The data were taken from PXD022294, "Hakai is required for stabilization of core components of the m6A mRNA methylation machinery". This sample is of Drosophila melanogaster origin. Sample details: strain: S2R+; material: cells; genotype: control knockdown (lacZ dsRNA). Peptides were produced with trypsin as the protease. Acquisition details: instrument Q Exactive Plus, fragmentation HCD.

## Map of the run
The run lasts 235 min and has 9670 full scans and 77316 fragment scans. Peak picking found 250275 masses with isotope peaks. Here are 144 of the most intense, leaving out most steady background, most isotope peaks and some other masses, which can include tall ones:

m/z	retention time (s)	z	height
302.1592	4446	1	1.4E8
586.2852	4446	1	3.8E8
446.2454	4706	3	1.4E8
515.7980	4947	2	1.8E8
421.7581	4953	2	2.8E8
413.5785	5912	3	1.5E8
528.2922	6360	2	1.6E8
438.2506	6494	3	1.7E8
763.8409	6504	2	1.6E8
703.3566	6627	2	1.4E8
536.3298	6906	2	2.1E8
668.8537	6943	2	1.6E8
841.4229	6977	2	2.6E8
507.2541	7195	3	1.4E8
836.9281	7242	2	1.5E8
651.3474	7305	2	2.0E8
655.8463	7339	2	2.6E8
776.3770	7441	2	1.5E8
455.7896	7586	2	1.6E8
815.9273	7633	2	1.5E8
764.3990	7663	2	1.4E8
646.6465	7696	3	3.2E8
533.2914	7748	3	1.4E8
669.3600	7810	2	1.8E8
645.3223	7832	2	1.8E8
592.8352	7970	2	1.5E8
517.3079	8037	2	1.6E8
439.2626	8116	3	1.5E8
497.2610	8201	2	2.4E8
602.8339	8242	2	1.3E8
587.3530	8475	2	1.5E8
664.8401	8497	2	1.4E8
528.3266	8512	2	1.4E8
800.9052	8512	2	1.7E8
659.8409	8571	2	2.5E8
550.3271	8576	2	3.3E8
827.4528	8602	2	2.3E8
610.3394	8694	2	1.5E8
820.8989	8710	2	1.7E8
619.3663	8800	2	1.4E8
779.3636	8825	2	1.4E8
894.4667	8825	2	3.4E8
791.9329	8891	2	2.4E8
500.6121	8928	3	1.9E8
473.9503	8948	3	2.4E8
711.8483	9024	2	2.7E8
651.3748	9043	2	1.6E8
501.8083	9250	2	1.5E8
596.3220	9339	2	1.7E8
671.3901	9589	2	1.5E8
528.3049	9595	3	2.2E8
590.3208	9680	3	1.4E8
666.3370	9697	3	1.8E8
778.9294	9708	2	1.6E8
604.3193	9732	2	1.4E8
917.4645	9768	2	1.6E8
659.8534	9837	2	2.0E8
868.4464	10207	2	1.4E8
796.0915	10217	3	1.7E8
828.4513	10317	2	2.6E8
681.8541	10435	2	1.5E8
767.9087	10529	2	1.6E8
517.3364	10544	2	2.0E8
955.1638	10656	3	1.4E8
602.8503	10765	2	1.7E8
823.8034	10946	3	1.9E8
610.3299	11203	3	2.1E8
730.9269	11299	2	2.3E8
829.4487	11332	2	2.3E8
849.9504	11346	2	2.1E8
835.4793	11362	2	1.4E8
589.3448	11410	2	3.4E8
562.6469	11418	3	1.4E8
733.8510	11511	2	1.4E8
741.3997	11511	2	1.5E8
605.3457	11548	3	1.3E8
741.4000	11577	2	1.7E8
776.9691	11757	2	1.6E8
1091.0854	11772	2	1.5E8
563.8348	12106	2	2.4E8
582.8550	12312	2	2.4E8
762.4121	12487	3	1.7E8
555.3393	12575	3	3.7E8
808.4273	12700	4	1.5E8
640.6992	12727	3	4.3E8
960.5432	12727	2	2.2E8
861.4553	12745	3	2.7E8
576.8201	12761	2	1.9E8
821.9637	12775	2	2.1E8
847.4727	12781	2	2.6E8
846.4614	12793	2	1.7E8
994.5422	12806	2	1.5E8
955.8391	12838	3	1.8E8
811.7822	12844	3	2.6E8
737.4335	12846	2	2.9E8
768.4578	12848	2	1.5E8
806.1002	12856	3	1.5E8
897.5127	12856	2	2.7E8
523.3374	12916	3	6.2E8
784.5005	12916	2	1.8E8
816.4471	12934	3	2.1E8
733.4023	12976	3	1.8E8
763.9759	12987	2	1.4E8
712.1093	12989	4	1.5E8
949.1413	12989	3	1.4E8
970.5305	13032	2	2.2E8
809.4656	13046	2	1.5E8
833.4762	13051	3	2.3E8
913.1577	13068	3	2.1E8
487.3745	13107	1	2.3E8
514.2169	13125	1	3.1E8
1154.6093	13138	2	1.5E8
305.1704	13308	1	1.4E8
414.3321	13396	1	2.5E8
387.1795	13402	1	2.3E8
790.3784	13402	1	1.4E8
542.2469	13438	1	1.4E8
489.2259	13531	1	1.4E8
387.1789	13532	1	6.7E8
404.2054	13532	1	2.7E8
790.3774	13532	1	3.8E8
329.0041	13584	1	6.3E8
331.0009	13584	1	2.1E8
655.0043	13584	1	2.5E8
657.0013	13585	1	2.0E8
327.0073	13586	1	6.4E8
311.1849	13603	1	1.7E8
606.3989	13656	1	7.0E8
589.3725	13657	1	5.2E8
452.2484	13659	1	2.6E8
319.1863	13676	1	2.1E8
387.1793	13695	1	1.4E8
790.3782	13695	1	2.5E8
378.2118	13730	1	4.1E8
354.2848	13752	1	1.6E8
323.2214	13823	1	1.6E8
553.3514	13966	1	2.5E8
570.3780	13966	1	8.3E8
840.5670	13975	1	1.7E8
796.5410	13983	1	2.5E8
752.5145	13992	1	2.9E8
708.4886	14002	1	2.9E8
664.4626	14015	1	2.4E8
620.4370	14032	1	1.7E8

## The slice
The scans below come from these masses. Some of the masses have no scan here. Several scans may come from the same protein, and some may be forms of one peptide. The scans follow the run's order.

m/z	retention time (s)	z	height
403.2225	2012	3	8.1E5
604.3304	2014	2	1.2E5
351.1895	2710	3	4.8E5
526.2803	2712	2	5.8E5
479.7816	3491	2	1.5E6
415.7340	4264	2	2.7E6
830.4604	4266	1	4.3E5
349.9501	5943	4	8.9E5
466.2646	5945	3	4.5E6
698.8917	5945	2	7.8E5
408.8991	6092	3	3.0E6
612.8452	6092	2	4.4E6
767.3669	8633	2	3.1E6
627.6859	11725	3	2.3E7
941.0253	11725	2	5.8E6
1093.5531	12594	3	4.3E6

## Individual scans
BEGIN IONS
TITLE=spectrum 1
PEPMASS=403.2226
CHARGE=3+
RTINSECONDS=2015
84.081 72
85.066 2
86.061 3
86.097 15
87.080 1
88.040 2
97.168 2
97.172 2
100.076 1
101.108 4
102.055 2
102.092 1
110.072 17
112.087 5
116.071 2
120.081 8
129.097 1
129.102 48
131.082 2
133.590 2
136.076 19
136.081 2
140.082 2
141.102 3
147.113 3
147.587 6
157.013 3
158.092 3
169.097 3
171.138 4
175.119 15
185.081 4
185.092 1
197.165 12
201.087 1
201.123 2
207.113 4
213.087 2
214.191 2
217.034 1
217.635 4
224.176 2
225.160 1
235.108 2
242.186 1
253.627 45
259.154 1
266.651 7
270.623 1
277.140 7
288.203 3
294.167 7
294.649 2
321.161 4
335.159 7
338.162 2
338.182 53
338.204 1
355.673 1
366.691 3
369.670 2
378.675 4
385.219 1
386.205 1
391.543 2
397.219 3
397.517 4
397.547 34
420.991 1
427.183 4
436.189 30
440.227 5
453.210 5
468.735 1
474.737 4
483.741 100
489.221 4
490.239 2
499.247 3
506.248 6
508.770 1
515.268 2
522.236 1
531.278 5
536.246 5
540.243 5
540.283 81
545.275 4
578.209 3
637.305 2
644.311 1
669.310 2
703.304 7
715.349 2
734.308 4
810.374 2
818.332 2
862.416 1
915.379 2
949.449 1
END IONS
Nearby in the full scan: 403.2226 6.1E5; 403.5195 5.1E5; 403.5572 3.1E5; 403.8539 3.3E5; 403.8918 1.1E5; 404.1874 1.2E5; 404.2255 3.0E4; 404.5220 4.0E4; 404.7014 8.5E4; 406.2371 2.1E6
What each peak is: 84.08 [immonium K-NH3]; 86.10 [immonium L/I]; 101.11 [a1]; 102.06 [immonium E]; 112.09 [immonium R-NH3]; 120.08 [immonium F]; 158.09 [y1-NH3]; 175.12 [y1]; 214.19 [a2]; 224.18 [b2-H2O]; 225.16 [b2-NH3]; 242.19 [b2]; 266.65 [y4++]; 366.69 [y6++]; 397.22 [prec-H2O+++]; 397.55 [prec-NH3+++]; 440.23 [y7++]; 474.74 [y8-H2O++]; 483.74 [y8++]; 515.27 [y4-NH3]; 531.28 [y9-H2O++]; 540.28 [y9++]; 644.31 [y5-NH3]; 715.35 [y6-NH3]; 862.42 [y7-NH3]; 949.45 [y8-NH3]
Possible identities:
- KISFAENSRR [confident]
From: Ubiquitin carboxyl-terminal hydrolase 7 (Usp7, Q9VYQ8)
Probable second peptide in the scan: HRPDYSDYR [z=3] - 294.17 [b2]; 338.18 [y2]; 453.21 [y3]; 506.25 [b4]; 540.24 [y4]; 669.31 [b5]; 703.30 [y5]; 818.33 [y6]; 915.38 [y7]

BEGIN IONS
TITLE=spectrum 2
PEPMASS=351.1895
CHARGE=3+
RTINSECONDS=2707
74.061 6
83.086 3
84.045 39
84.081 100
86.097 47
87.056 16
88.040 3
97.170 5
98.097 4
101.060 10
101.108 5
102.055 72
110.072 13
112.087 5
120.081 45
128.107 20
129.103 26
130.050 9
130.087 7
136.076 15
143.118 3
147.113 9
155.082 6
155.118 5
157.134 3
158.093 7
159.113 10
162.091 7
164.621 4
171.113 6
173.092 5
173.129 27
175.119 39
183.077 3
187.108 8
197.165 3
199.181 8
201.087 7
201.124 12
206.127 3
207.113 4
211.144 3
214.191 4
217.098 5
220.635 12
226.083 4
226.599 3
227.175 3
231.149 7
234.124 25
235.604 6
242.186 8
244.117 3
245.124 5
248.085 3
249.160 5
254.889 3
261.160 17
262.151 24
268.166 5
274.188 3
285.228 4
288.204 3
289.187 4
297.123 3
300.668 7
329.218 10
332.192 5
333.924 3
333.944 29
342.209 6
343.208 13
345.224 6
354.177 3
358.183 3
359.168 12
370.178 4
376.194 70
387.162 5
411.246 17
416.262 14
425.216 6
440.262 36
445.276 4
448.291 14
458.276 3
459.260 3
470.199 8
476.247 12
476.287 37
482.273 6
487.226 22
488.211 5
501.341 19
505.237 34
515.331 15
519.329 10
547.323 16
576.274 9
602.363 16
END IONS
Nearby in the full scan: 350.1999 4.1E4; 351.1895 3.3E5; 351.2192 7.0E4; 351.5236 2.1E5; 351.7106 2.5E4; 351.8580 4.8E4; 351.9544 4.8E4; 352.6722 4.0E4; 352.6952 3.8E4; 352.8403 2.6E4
What each peak is: 84.05 [immonium E-H2O]; 84.08 [immonium K-NH3]; 86.10 [immonium L/I]; 87.06 [immonium N]; 101.11 [a1]; 102.06 [immonium E]; 112.09 [immonium R-NH3]; 120.08 [immonium F]; 158.09 [y1-NH3]; 175.12 [y1]; 214.19 [a2]; 242.19 [b2]; 244.12 [y4-H2O++]; 245.12 [y2-NH3]; 262.15 [y2]; 329.22 [b3]; 358.18 [y3-H2O]; 359.17 [y3-NH3]; 376.19 [y3]; 448.29 [a4]; 458.28 [b4-H2O]; 459.26 [b4-NH3]; 476.29 [b4]; 487.23 [y4-H2O]; 488.21 [y4-NH3]; 505.24 [y4]; 519.33 [a5]; 547.32 [b5]; 576.27 [y5]
Possible identities:
- KISFAENSR [confident]
From: Ubiquitin carboxyl-terminal hydrolase 7 (Usp7, Q9VYQ8)

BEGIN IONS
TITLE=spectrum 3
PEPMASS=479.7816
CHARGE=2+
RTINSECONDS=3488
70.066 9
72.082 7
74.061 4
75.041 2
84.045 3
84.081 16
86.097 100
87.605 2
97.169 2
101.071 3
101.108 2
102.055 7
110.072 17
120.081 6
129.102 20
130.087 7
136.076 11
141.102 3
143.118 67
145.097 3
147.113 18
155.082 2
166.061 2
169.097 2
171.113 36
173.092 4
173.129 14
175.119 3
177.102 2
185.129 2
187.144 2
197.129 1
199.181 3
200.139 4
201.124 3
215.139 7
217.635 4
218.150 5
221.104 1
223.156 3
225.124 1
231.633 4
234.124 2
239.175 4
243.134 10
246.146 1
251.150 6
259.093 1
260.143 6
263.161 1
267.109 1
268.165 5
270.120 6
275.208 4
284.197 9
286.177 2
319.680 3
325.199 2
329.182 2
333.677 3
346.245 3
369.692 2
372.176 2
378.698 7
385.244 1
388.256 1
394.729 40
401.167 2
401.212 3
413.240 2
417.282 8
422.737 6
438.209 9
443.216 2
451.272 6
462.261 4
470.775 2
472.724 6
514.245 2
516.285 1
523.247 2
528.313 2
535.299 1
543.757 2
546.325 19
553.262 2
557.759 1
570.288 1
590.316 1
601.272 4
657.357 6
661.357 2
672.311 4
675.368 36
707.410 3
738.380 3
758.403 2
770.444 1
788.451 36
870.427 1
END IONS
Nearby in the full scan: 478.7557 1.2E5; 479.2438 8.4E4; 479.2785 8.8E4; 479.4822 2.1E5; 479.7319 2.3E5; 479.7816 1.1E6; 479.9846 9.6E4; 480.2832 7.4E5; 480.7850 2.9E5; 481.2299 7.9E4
What each peak is: 84.05 [immonium E-H2O]; 84.08 [immonium K-NH3]; 86.10 [immonium L/I]; 101.11 [immonium K]; 102.06 [immonium E]; 129.10 [y1-H2O]; 130.09 [y1-NH3]; 143.12 [a2]; 147.11 [y1]; 171.11 [b2]; 200.14 [int. AK]; 215.14 [int. LE-CO]; 225.12 [int. LE-H2O]; 243.13 [int. LE]; 259.09 [int. EE]; 275.21 [y2]; 284.20 [b3]; 329.18 [y6-H2O++]; 346.25 [y3]; 372.18 [int. LEE]; 385.24 [a4]; 394.73 [y7++]; 401.17 [int. EEAA]; 413.24 [b4]; 417.28 [y4]; 443.22 [int. LEEA]; 451.27 [y8++]; 470.78 [prec-H2O++]; 528.31 [y5-H2O]; 546.33 [y5]; 657.36 [y6-H2O]; 675.37 [y6]; 770.44 [y7-H2O]; 788.45 [y7]
Possible identities:
- GLLEEAAKK [confident]
From: Ubiquitin carboxyl-terminal hydrolase 7 (Usp7, Q9VYQ8)
Probable second peptide in the scan: ATIAYPAHN [z=2] - 173.09 [b2]; 270.12 [y2]; 286.18 [b3]; 438.21 [y4]; 601.27 [y5]; 672.31 [y6]

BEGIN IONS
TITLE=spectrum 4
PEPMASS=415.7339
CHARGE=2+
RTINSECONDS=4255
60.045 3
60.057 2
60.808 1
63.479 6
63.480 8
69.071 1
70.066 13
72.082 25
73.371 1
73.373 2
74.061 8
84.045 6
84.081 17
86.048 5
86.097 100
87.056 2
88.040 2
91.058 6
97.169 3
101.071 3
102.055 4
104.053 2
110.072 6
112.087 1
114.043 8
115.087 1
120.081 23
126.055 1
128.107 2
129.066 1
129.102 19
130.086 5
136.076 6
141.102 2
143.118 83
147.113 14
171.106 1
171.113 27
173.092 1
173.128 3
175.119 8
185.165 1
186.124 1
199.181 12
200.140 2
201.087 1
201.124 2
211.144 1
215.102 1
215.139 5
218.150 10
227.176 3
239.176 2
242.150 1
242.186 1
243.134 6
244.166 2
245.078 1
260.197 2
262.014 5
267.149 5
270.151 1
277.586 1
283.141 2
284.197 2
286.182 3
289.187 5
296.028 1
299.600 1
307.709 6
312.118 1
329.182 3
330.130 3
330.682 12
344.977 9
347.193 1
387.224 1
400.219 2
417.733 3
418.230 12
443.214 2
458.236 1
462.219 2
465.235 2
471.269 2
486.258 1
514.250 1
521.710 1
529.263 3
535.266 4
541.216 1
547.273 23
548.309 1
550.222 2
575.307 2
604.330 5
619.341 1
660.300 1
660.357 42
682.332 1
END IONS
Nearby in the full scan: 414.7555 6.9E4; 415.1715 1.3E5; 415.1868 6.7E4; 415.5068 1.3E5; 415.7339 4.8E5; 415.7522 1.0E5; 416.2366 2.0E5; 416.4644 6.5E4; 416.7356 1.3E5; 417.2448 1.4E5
Compared with scan 3, this peptide measures about 128.10 Da lighter. Recurring here: that scan's b2, b3 and y1. Moved by the same mass: scan 3's y3 to 218.15 (y2 here), y4 to 289.19 (y3 here), y5 to 418.23 (y4 here), y6 to 547.27 (y5 here), y7 to 660.36 (y6 here).
What each peak is: 84.05 [immonium E-H2O]; 84.08 [immonium K-NH3]; 86.10 [immonium L/I]; 102.06 [immonium E]; 129.10 [y1-H2O]; 130.09 [y1-NH3]; 143.12 [a2]; 147.11 [y1]; 171.11 [b2]; 173.09 [int. EA-CO]; 199.18 [int. LL-CO]; 200.14 [y2-H2O]; 201.09 [int. EA]; 201.12 [y2-NH3]; 215.14 [int. LE-CO]; 218.15 [y2]; 227.18 [int. LL]; 243.13 [int. LE]; 284.20 [b3]; 289.19 [y3]; 312.12 [int. EEA-H2O]; 330.13 [int. EEA]; 330.68 [y6++]; 387.22 [y7++]; 400.22 [y4-H2O]; 418.23 [y4]; 443.21 [int. LEEA]; 529.26 [y5-H2O]; 547.27 [y5]; 660.36 [y6]
Possible identities:
- GLLEEAAK [confident]
From: Ubiquitin carboxyl-terminal hydrolase 7 (Usp7, Q9VYQ8)

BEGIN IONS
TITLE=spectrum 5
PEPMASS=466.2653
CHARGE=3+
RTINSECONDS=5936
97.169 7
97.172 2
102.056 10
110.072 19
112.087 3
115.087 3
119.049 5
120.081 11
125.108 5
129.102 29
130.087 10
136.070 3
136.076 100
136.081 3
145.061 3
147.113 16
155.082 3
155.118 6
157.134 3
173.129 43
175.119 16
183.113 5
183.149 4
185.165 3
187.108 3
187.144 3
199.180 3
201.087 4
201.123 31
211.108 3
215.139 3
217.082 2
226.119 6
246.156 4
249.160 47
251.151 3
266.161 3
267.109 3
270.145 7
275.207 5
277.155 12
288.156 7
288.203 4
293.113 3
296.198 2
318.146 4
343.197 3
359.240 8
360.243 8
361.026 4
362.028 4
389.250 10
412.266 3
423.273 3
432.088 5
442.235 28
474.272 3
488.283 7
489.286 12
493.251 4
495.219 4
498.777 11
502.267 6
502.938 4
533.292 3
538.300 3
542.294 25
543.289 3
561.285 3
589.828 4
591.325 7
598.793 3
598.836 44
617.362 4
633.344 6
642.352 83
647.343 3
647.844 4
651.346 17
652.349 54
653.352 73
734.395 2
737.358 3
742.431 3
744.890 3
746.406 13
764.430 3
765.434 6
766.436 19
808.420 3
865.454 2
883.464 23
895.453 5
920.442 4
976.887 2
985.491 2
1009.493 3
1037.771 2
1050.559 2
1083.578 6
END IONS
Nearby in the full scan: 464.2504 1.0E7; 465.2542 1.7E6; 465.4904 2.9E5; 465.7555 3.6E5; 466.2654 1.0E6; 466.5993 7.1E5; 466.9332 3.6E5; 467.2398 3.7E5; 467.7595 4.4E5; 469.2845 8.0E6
What each peak is: 102.06 [immonium E]; 110.07 [immonium H]; 129.10 [y1-H2O]; 130.09 [y1-NH3]; 147.11 [y1]; 173.13 [a2]; 183.11 [b2-H2O]; 201.12 [b2]; 270.15 [int. SLS-H2O]; 275.21 [y2]; 288.16 [int. SLS]; 296.20 [b3-H2O]; 389.25 [y3]; 442.24 [y7++]; 495.22 [int. HELD]; 498.78 [y8++]; 533.29 [y9-H2O++]; 542.29 [y9++]; 589.83 [y10-H2O++]; 598.84 [y10++]; 617.36 [y5]; 633.34 [y11-H2O++]; 642.35 [y11++]; 746.41 [y6]; 865.45 [y7-H2O]; 883.46 [y7]; 1083.58 [y9]
Possible identities:
- LSLSIHELDNKK [confident]
From: Ubiquitin carboxyl-terminal hydrolase 7 (Usp7, Q9VYQ8)

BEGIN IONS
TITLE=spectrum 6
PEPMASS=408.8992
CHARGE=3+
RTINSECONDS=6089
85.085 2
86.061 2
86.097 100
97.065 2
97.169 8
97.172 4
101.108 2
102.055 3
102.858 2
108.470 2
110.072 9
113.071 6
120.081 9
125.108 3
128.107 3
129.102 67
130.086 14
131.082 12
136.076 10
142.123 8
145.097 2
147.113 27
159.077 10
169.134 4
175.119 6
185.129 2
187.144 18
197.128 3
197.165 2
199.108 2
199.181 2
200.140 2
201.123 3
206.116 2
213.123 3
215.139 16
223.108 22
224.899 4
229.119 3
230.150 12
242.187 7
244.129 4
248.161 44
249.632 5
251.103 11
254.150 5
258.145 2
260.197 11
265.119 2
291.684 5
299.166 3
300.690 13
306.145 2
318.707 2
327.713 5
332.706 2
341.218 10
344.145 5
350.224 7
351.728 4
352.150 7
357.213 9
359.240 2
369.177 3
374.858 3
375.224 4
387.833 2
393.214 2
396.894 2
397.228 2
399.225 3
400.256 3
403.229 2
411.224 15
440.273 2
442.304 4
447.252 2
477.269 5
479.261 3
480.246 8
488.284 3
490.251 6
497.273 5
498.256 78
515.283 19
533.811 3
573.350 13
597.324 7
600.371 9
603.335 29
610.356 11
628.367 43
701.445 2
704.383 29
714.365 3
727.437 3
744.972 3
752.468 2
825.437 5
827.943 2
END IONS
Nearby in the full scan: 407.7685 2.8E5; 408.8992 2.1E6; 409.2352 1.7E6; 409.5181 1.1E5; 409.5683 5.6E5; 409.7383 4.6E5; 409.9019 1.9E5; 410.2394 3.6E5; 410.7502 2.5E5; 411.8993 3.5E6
What each peak is: 86.10 [immonium L/I]; 101.11 [immonium K]; 129.10 [y1-H2O]; 130.09 [y1-NH3]; 131.08 [a2]; 136.08 [immonium Y]; 147.11 [y1]; 159.08 [b2]; 187.14 [int. TI-CO]; 197.13 [int. TI-H2O]; 201.12 [int. DL-CO]; 206.12 [y3++]; 215.14 [int. TI]; 223.11 [int. SY-CO]; 229.12 [int. DL]; 230.15 [y2-H2O]; 242.19 [int. IK]; 244.13 [int. KD]; 248.16 [y2]; 249.63 [y4++]; 251.10 [int. SY]; 254.15 [b3-H2O]; 258.15 [b5++]; 265.12 [int. YT]; 299.17 [y5++]; 352.15 [int. SYT]; 357.21 [int. IKD]; 393.21 [y3-H2O]; 399.23 [b8-NH3++]; 400.26 [b4]; 403.23 [prec-NH3+++]; 411.22 [y3]; 477.27 [y8++]; 480.25 [y4-H2O]; 497.27 [b5-H2O]; 498.26 [y4]; 515.28 [b5]; 533.81 [y9++]; 597.32 [y5]; 600.37 [a6]; 610.36 [b6-H2O]; 628.37 [b6]; 727.44 [b7]; 825.44 [y7]
Possible identities:
- GTIKDLVSYTK [confident]
From: Ubiquitin carboxyl-terminal hydrolase 7 (Usp7, Q9VYQ8)

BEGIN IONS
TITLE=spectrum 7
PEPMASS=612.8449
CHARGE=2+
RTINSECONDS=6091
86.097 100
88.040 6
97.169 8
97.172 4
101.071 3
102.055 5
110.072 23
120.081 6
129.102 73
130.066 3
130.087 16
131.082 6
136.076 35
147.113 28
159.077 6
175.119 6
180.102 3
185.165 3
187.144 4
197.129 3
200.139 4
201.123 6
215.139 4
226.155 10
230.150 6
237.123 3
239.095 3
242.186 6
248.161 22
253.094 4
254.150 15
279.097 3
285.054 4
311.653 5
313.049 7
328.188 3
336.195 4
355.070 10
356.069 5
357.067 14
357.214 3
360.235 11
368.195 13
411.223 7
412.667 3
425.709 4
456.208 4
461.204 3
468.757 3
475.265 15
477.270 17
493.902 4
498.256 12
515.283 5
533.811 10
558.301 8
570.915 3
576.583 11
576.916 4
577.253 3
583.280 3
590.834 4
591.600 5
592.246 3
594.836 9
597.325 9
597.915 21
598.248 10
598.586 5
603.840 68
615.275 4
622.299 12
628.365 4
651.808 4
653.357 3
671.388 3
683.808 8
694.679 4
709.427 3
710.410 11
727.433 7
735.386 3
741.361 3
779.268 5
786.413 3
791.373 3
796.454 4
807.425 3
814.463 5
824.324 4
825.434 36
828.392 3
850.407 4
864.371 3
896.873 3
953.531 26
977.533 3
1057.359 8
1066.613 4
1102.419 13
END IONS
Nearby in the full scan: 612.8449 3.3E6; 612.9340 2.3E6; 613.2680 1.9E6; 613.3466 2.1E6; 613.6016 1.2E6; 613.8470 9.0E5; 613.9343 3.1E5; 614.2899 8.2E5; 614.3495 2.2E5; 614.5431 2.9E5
The same neutral mass as scan 6, at another charge and at about the same time. Shared peaks include that scan's y1, y2, y3, y4, y5, y7, y8++ and y9++.
What each peak is: 86.10 [immonium L/I]; 88.04 [immonium D]; 129.10 [y1-H2O]; 130.09 [y1-NH3]; 131.08 [a2]; 136.08 [immonium Y]; 147.11 [y1]; 159.08 [b2]; 187.14 [int. TI-CO]; 197.13 [int. TI-H2O]; 215.14 [int. TI]; 230.15 [y2-H2O]; 242.19 [int. IK]; 248.16 [y2]; 254.15 [b3-H2O]; 328.19 [int. DLV]; 357.21 [int. IKD]; 411.22 [y3]; 468.76 [y8-NH3++]; 477.27 [y8++]; 498.26 [y4]; 515.28 [b5]; 533.81 [y9++]; 597.33 [y5]; 603.84 [prec-H2O++]; 628.37 [b6]; 709.43 [b7-H2O]; 710.41 [y6]; 727.43 [b7]; 796.45 [b8-H2O]; 807.43 [y7-H2O]; 814.46 [b8]; 825.43 [y7]; 953.53 [y8]; 977.53 [b9]; 1066.61 [y9]
Possible identities:
- GTIKDLVSYTK [confident]
From: Ubiquitin carboxyl-terminal hydrolase 7 (Usp7, Q9VYQ8)
Probable second peptide in the scan: C[Nethylmaleimide]EIHDTYDLM[Oxidation]DGRK [z=3] - 360.24 [y3]; 475.27 [y4]; 622.30 [y5]; 735.39 [y6]; 824.32 [b6]; 850.41 [y7]; 1102.42 [b8]

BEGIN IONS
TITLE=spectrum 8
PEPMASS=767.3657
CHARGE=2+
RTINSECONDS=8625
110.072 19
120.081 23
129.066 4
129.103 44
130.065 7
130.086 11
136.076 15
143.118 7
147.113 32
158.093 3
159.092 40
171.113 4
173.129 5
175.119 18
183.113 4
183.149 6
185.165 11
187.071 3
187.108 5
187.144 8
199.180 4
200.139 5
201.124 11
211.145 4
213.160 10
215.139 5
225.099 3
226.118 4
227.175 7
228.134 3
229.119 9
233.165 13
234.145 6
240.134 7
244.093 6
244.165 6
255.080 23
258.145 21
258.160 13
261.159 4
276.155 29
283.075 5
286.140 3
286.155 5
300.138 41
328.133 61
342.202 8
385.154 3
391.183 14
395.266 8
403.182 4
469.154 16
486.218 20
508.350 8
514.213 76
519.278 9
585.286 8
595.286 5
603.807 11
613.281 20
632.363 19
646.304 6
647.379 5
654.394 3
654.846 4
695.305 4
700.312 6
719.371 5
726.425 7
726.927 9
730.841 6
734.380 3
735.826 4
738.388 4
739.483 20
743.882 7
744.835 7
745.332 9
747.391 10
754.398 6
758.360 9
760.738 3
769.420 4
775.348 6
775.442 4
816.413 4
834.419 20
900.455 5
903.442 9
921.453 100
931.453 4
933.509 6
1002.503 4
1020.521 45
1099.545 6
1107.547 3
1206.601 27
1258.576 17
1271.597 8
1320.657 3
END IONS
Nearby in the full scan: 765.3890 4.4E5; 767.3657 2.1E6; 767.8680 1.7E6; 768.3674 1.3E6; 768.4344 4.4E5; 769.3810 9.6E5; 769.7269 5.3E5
What each peak is: 129.10 [y1-H2O]; 130.09 [y1-NH3]; 147.11 [y1]; 159.09 [immonium W]; 187.11 [int. VS]; 201.12 [int. DL-CO]; 229.12 [int. DL]; 258.15 [y2-H2O]; 258.16 [int. VW-CO]; 276.16 [y2]; 286.16 [int. VW]; 300.14 [a2]; 328.13 [b2]; 391.18 [y3]; 403.18 [int. SSDL]; 486.22 [a3]; 514.21 [b3]; 519.28 [y4]; 585.29 [a4]; 595.29 [y10-NH3++]; 603.81 [y10++]; 613.28 [b4]; 632.36 [y5]; 700.31 [b5]; 747.39 [y6]; 758.36 [prec-H2O++]; 816.41 [y7-H2O]; 834.42 [y7]; 903.44 [y8-H2O]; 921.45 [y8]; 1002.50 [y9-H2O]; 1020.52 [y9]; 1206.60 [y10]; 1258.58 [b10]
Possible identities:
- C[Nethylmaleimide]VWVSSDLKDEK [confident]
From: Ubiquitin carboxyl-terminal hydrolase 7 (Usp7, Q9VYQ8)

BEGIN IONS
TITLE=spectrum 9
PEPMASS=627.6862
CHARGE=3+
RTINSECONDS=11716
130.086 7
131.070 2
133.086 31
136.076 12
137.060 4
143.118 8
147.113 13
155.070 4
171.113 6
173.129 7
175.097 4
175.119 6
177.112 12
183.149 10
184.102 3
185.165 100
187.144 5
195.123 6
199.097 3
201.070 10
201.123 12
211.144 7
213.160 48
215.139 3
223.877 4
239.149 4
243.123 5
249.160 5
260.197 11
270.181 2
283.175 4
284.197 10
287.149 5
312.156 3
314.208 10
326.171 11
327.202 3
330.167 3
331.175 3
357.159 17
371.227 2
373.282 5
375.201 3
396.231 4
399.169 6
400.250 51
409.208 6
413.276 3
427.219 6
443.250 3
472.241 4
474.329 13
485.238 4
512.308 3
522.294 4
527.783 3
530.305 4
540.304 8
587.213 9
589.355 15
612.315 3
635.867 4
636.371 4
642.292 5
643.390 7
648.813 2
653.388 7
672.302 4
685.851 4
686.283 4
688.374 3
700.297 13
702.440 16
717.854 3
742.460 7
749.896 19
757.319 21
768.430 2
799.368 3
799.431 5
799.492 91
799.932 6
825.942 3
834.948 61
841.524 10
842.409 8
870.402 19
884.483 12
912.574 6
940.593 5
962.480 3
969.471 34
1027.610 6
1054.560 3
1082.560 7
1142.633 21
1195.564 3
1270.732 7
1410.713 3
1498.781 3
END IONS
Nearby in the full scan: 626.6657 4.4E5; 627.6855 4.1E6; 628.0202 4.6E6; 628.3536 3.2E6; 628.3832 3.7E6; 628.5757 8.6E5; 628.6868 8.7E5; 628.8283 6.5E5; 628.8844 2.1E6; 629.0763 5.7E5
What each peak is: 130.09 [y1-NH3]; 143.12 [int. VA-CO]; 147.11 [y1]; 171.11 [int. VA]; 183.15 [int. IP-CO]; 185.17 [a2]; 187.14 [y3++]; 211.14 [int. IP]; 213.16 [b2]; 215.14 [int. TL]; 260.20 [y2]; 270.18 [int. VAV]; 284.20 [b3]; 312.16 [int. LDT-H2O]; 326.17 [int. DIP]; 330.17 [int. LDT]; 357.16 [int. C[Nethylmaleimide]K]; 373.28 [y3]; 399.17 [int. AVC[Nethylmaleimide]]; 400.25 [y7++]; 427.22 [int. PLDT]; 443.25 [int. LDTL]; 472.24 [int. KDDI]; 474.33 [y4]; 485.24 [b8++]; 540.30 [int. PLDTL]; 587.21 [int. C[Nethylmaleimide]KDD]; 589.36 [y5]; 635.87 [y11++]; 636.37 [y11++ 13C]; 653.39 [int. PLDTLL]; 702.44 [y6]; 749.90 [y12++]; 799.43 [y13++]; 799.49 [y7]; 799.93 [y13++ 13C]; 825.94 [y14-H2O++]; 834.95 [y14++]; 884.48 [y15++]; 912.57 [y8]; 969.47 [b8]; 1027.61 [y9]; 1054.56 [a9]; 1082.56 [b9]; 1142.63 [y10]; 1270.73 [y11]; 1498.78 [y12]
Possible identities:
- IVAVC[Nethylmaleimide]KDDIPLDTLLK [confident]
From: Ubiquitin carboxyl-terminal hydrolase 7 (Usp7, Q9VYQ8)

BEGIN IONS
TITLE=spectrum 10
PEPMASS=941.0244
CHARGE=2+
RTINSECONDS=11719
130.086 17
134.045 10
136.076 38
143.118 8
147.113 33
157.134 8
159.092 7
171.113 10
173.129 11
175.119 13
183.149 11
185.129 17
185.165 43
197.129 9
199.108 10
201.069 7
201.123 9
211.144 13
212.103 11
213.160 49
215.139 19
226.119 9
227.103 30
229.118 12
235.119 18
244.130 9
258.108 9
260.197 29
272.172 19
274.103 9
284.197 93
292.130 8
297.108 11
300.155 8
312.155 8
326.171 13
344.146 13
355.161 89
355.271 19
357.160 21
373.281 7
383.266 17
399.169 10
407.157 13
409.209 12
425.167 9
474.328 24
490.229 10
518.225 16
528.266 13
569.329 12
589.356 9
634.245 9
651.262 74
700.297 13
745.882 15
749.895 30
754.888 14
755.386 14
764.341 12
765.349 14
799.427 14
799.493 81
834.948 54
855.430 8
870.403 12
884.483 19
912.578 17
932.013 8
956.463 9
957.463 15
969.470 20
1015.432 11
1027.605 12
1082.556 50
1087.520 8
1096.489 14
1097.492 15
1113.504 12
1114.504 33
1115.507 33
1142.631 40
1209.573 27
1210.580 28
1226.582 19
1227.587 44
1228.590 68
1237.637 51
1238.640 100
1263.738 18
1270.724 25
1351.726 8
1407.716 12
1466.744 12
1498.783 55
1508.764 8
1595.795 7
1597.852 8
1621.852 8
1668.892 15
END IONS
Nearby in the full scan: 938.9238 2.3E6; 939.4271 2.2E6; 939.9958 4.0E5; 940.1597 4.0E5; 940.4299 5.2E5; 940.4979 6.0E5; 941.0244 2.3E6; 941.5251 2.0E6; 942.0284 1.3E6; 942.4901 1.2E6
Same neutral mass as scan 9, in a different charge state and at about the same time. The peaks in common include that scan's y9, y10, y11, y12, y12++, y13++, y14++ and y15++.
What each peak is: 130.09 [y1-NH3]; 147.11 [y1]; 185.17 [a2]; 213.16 [b2]; 260.20 [y2]; 284.20 [b3]; 326.17 [int. DIP]; 344.15 [int. DDI]; 355.27 [y3-H2O]; 373.28 [y3]; 383.27 [b4]; 399.17 [int. AVC[Nethylmaleimide]]; 474.33 [y4]; 589.36 [y5]; 745.88 [b13-H2O++]; 749.90 [y12++]; 754.89 [b13++]; 755.39 [b13++ 13C]; 799.43 [y13++]; 799.49 [y7]; 834.95 [y14++]; 884.48 [y15++]; 912.58 [y8]; 932.01 [prec-H2O++]; 969.47 [b8]; 1027.61 [y9]; 1082.56 [b9]; 1142.63 [y10]; 1270.72 [y11]; 1407.72 [b12]; 1498.78 [y12]; 1508.76 [b13]; 1597.85 [y13]; 1621.85 [b14]; 1668.89 [y14]
Possible identities:
- IVAVC[Nethylmaleimide]KDDIPLDTLLK [confident]
From: Ubiquitin carboxyl-terminal hydrolase 7 (Usp7, Q9VYQ8)

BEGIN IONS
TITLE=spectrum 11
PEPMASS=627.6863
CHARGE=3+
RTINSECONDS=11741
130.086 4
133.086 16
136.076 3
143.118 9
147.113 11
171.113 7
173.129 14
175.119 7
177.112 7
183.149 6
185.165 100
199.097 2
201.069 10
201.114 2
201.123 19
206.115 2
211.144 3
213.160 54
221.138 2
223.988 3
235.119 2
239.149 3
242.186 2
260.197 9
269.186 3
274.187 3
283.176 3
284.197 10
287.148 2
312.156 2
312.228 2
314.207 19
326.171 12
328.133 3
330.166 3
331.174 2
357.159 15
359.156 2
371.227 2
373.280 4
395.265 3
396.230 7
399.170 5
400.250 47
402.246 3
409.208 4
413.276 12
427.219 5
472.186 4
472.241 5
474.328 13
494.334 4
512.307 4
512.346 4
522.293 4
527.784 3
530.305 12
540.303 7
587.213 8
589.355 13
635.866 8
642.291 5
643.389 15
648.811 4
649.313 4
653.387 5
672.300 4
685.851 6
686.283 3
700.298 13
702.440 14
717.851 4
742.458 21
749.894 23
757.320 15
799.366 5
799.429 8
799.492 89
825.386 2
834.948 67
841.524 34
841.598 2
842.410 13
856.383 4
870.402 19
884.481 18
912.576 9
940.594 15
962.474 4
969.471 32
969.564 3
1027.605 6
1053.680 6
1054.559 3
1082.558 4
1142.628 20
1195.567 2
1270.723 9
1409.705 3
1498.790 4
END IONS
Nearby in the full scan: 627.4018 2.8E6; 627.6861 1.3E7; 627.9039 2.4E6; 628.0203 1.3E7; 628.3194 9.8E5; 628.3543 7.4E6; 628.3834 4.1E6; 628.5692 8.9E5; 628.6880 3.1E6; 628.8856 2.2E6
Same precursor as scan 9 and at about the same time. Shared peaks include that scan's y10, y11, y11++, y12, y12++, y13++, y14++ and y15++.
What each peak is: 130.09 [y1-NH3]; 143.12 [int. VA-CO]; 147.11 [y1]; 171.11 [int. VA]; 183.15 [int. IP-CO]; 185.17 [a2]; 211.14 [int. IP]; 213.16 [b2]; 242.19 [y2-H2O]; 260.20 [y2]; 284.20 [b3]; 312.16 [int. LDT-H2O]; 326.17 [int. DIP]; 328.13 [int. VC[Nethylmaleimide]]; 330.17 [int. LDT]; 357.16 [int. C[Nethylmaleimide]K]; 359.16 [int. KDD]; 373.28 [y3]; 399.17 [int. AVC[Nethylmaleimide]]; 400.25 [y7++]; 427.22 [int. PLDT]; 472.19 [int. C[Nethylmaleimide]KD]; 472.24 [int. KDDI]; 474.33 [y4]; 540.30 [int. PLDTL]; 587.21 [int. C[Nethylmaleimide]KDD]; 589.36 [y5]; 635.87 [y11++]; 653.39 [int. PLDTLL]; 702.44 [y6]; 749.89 [y12++]; 799.43 [y13++]; 799.49 [y7]; 834.95 [y14++]; 884.48 [y15++]; 912.58 [y8]; 969.47 [b8]; 1027.61 [y9]; 1054.56 [a9]; 1082.56 [b9]; 1142.63 [y10]; 1270.72 [y11]; 1498.79 [y12]
Possible identities:
- IVAVC[Nethylmaleimide]KDDIPLDTLLK [confident]
From: Ubiquitin carboxyl-terminal hydrolase 7 (Usp7, Q9VYQ8)

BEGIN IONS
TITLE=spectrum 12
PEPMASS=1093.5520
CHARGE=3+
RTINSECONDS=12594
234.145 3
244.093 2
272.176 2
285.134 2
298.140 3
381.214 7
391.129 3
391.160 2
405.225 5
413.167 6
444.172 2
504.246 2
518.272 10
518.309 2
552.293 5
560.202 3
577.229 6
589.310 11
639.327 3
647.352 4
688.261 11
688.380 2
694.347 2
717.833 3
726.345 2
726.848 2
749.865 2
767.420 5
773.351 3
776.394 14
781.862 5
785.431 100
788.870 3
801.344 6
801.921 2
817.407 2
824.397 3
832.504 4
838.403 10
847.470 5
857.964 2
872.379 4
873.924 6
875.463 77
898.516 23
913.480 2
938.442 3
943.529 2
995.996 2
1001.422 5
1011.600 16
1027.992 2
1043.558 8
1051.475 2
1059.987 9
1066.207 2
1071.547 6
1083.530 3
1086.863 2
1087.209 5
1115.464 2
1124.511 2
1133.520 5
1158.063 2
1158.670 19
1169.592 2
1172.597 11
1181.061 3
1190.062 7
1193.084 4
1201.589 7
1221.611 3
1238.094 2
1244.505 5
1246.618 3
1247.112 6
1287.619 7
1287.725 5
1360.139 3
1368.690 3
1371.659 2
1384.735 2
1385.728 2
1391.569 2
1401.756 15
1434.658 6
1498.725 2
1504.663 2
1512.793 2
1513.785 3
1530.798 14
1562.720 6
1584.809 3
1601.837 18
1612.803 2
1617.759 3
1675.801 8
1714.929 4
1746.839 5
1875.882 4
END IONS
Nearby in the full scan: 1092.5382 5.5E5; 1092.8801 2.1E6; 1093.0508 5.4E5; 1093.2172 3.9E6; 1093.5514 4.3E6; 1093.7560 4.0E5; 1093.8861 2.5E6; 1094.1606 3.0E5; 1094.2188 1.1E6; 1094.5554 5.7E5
What each peak is: 234.15 [y2]; 244.09 [int. EN]; 285.13 [int. HF]; 298.14 [int. PAE]; 381.21 [y3]; 391.13 [int. DM[Oxidation]Q]; 391.16 [int. NEF]; 405.23 [b3]; 413.17 [int. PAED]; 444.17 [int. AENE]; 504.25 [int. NEFL]; 518.27 [y4]; 518.31 [b4]; 552.29 [int. PVAHF]; 560.20 [int. PAEDM[Oxidation]]; 589.31 [y5]; 639.33 [int. PVAHFS]; 647.35 [b5]; 688.26 [int. PAEDM[Oxidation]Q]; 688.38 [y6]; 717.83 [b12++]; 767.42 [y7-H2O]; 773.35 [b13-NH3++]; 776.39 [b6]; 781.86 [b13++]; 785.43 [y7]; 838.40 [b14++]; 847.47 [a7]; 857.96 [y15++]; 873.92 [b15++]; 875.46 [b7]; 898.52 [y8]; 913.48 [y16-NH3++]; 938.44 [b16++]; 1011.60 [y9]; 1043.56 [b9]; 1051.48 [b18-NH3++]; 1059.99 [b18++]; 1071.55 [prec-CH4SO+++]; 1087.21 [prec-NH3+++]; 1124.51 [b19-H2O++]; 1133.52 [b19++]; 1158.67 [y10]; 1169.59 [y21-CH4SO++]; 1172.60 [b10]; 1181.06 [b20-H2O++]; 1190.06 [b20++]; 1193.08 [y21-NH3++]; 1201.59 [y21++]; 1238.09 [b21-NH3++]; 1287.62 [b11]; 1384.74 [y12-NH3]; 1385.73 [y12-NH3 13C]; 1401.76 [y12]; 1434.66 [b12]; 1498.73 [b13-CH4SO]; 1512.79 [y13-H2O]; 1513.79 [y13-H2O 13C]; 1530.80 [y13]; 1562.72 [b13]; 1584.81 [y14-NH3]; 1601.84 [y14]; 1675.80 [b14]; 1714.93 [y15]; 1746.84 [b15]; 1875.88 [b16]
Possible identities:
- TFRIEEVPAEDM[Oxidation]QLAENEFLIPVAHFSK selected as M+2 [confident]
From: Ubiquitin carboxyl-terminal hydrolase 7 (Usp7, Q9VYQ8)

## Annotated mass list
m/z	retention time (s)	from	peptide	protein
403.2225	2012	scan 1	KISFAENSRR	Usp7
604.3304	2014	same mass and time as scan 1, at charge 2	KISFAENSRR	Usp7
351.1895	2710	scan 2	KISFAENSR	Usp7
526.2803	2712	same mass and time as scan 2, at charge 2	KISFAENSR	Usp7
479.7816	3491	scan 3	GLLEEAAKK	Usp7
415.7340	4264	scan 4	GLLEEAAK	Usp7
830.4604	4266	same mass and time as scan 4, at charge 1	GLLEEAAK	Usp7
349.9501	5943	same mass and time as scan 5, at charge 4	LSLSIHELDNKK	Usp7
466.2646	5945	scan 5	LSLSIHELDNKK	Usp7
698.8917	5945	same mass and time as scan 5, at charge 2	LSLSIHELDNKK	Usp7
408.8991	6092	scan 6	GTIKDLVSYTK	Usp7
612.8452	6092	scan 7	GTIKDLVSYTK	Usp7
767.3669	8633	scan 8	C[Nethylmaleimide]VWVSSDLKDEK	Usp7
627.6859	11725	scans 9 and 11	IVAVC[Nethylmaleimide]KDDIPLDTLLK	Usp7
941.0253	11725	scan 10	IVAVC[Nethylmaleimide]KDDIPLDTLLK	Usp7
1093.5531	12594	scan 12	TFRIEEVPAEDM[Oxidation]QLAENEFLIPVAHFSK selected as M+2	Usp7

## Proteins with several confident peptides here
- Scans 1, 2, 3, 4, 5, 6, 7, 8, 9, 10, 11 and 12: 9 peptides of Ubiquitin carboxyl-terminal hydrolase 7 (Usp7, Q9VYQ8). These scans cover residues 881-891, 903-914, 918-929, 943-960, 972-987 and 1001-1028 of its 1129 residues.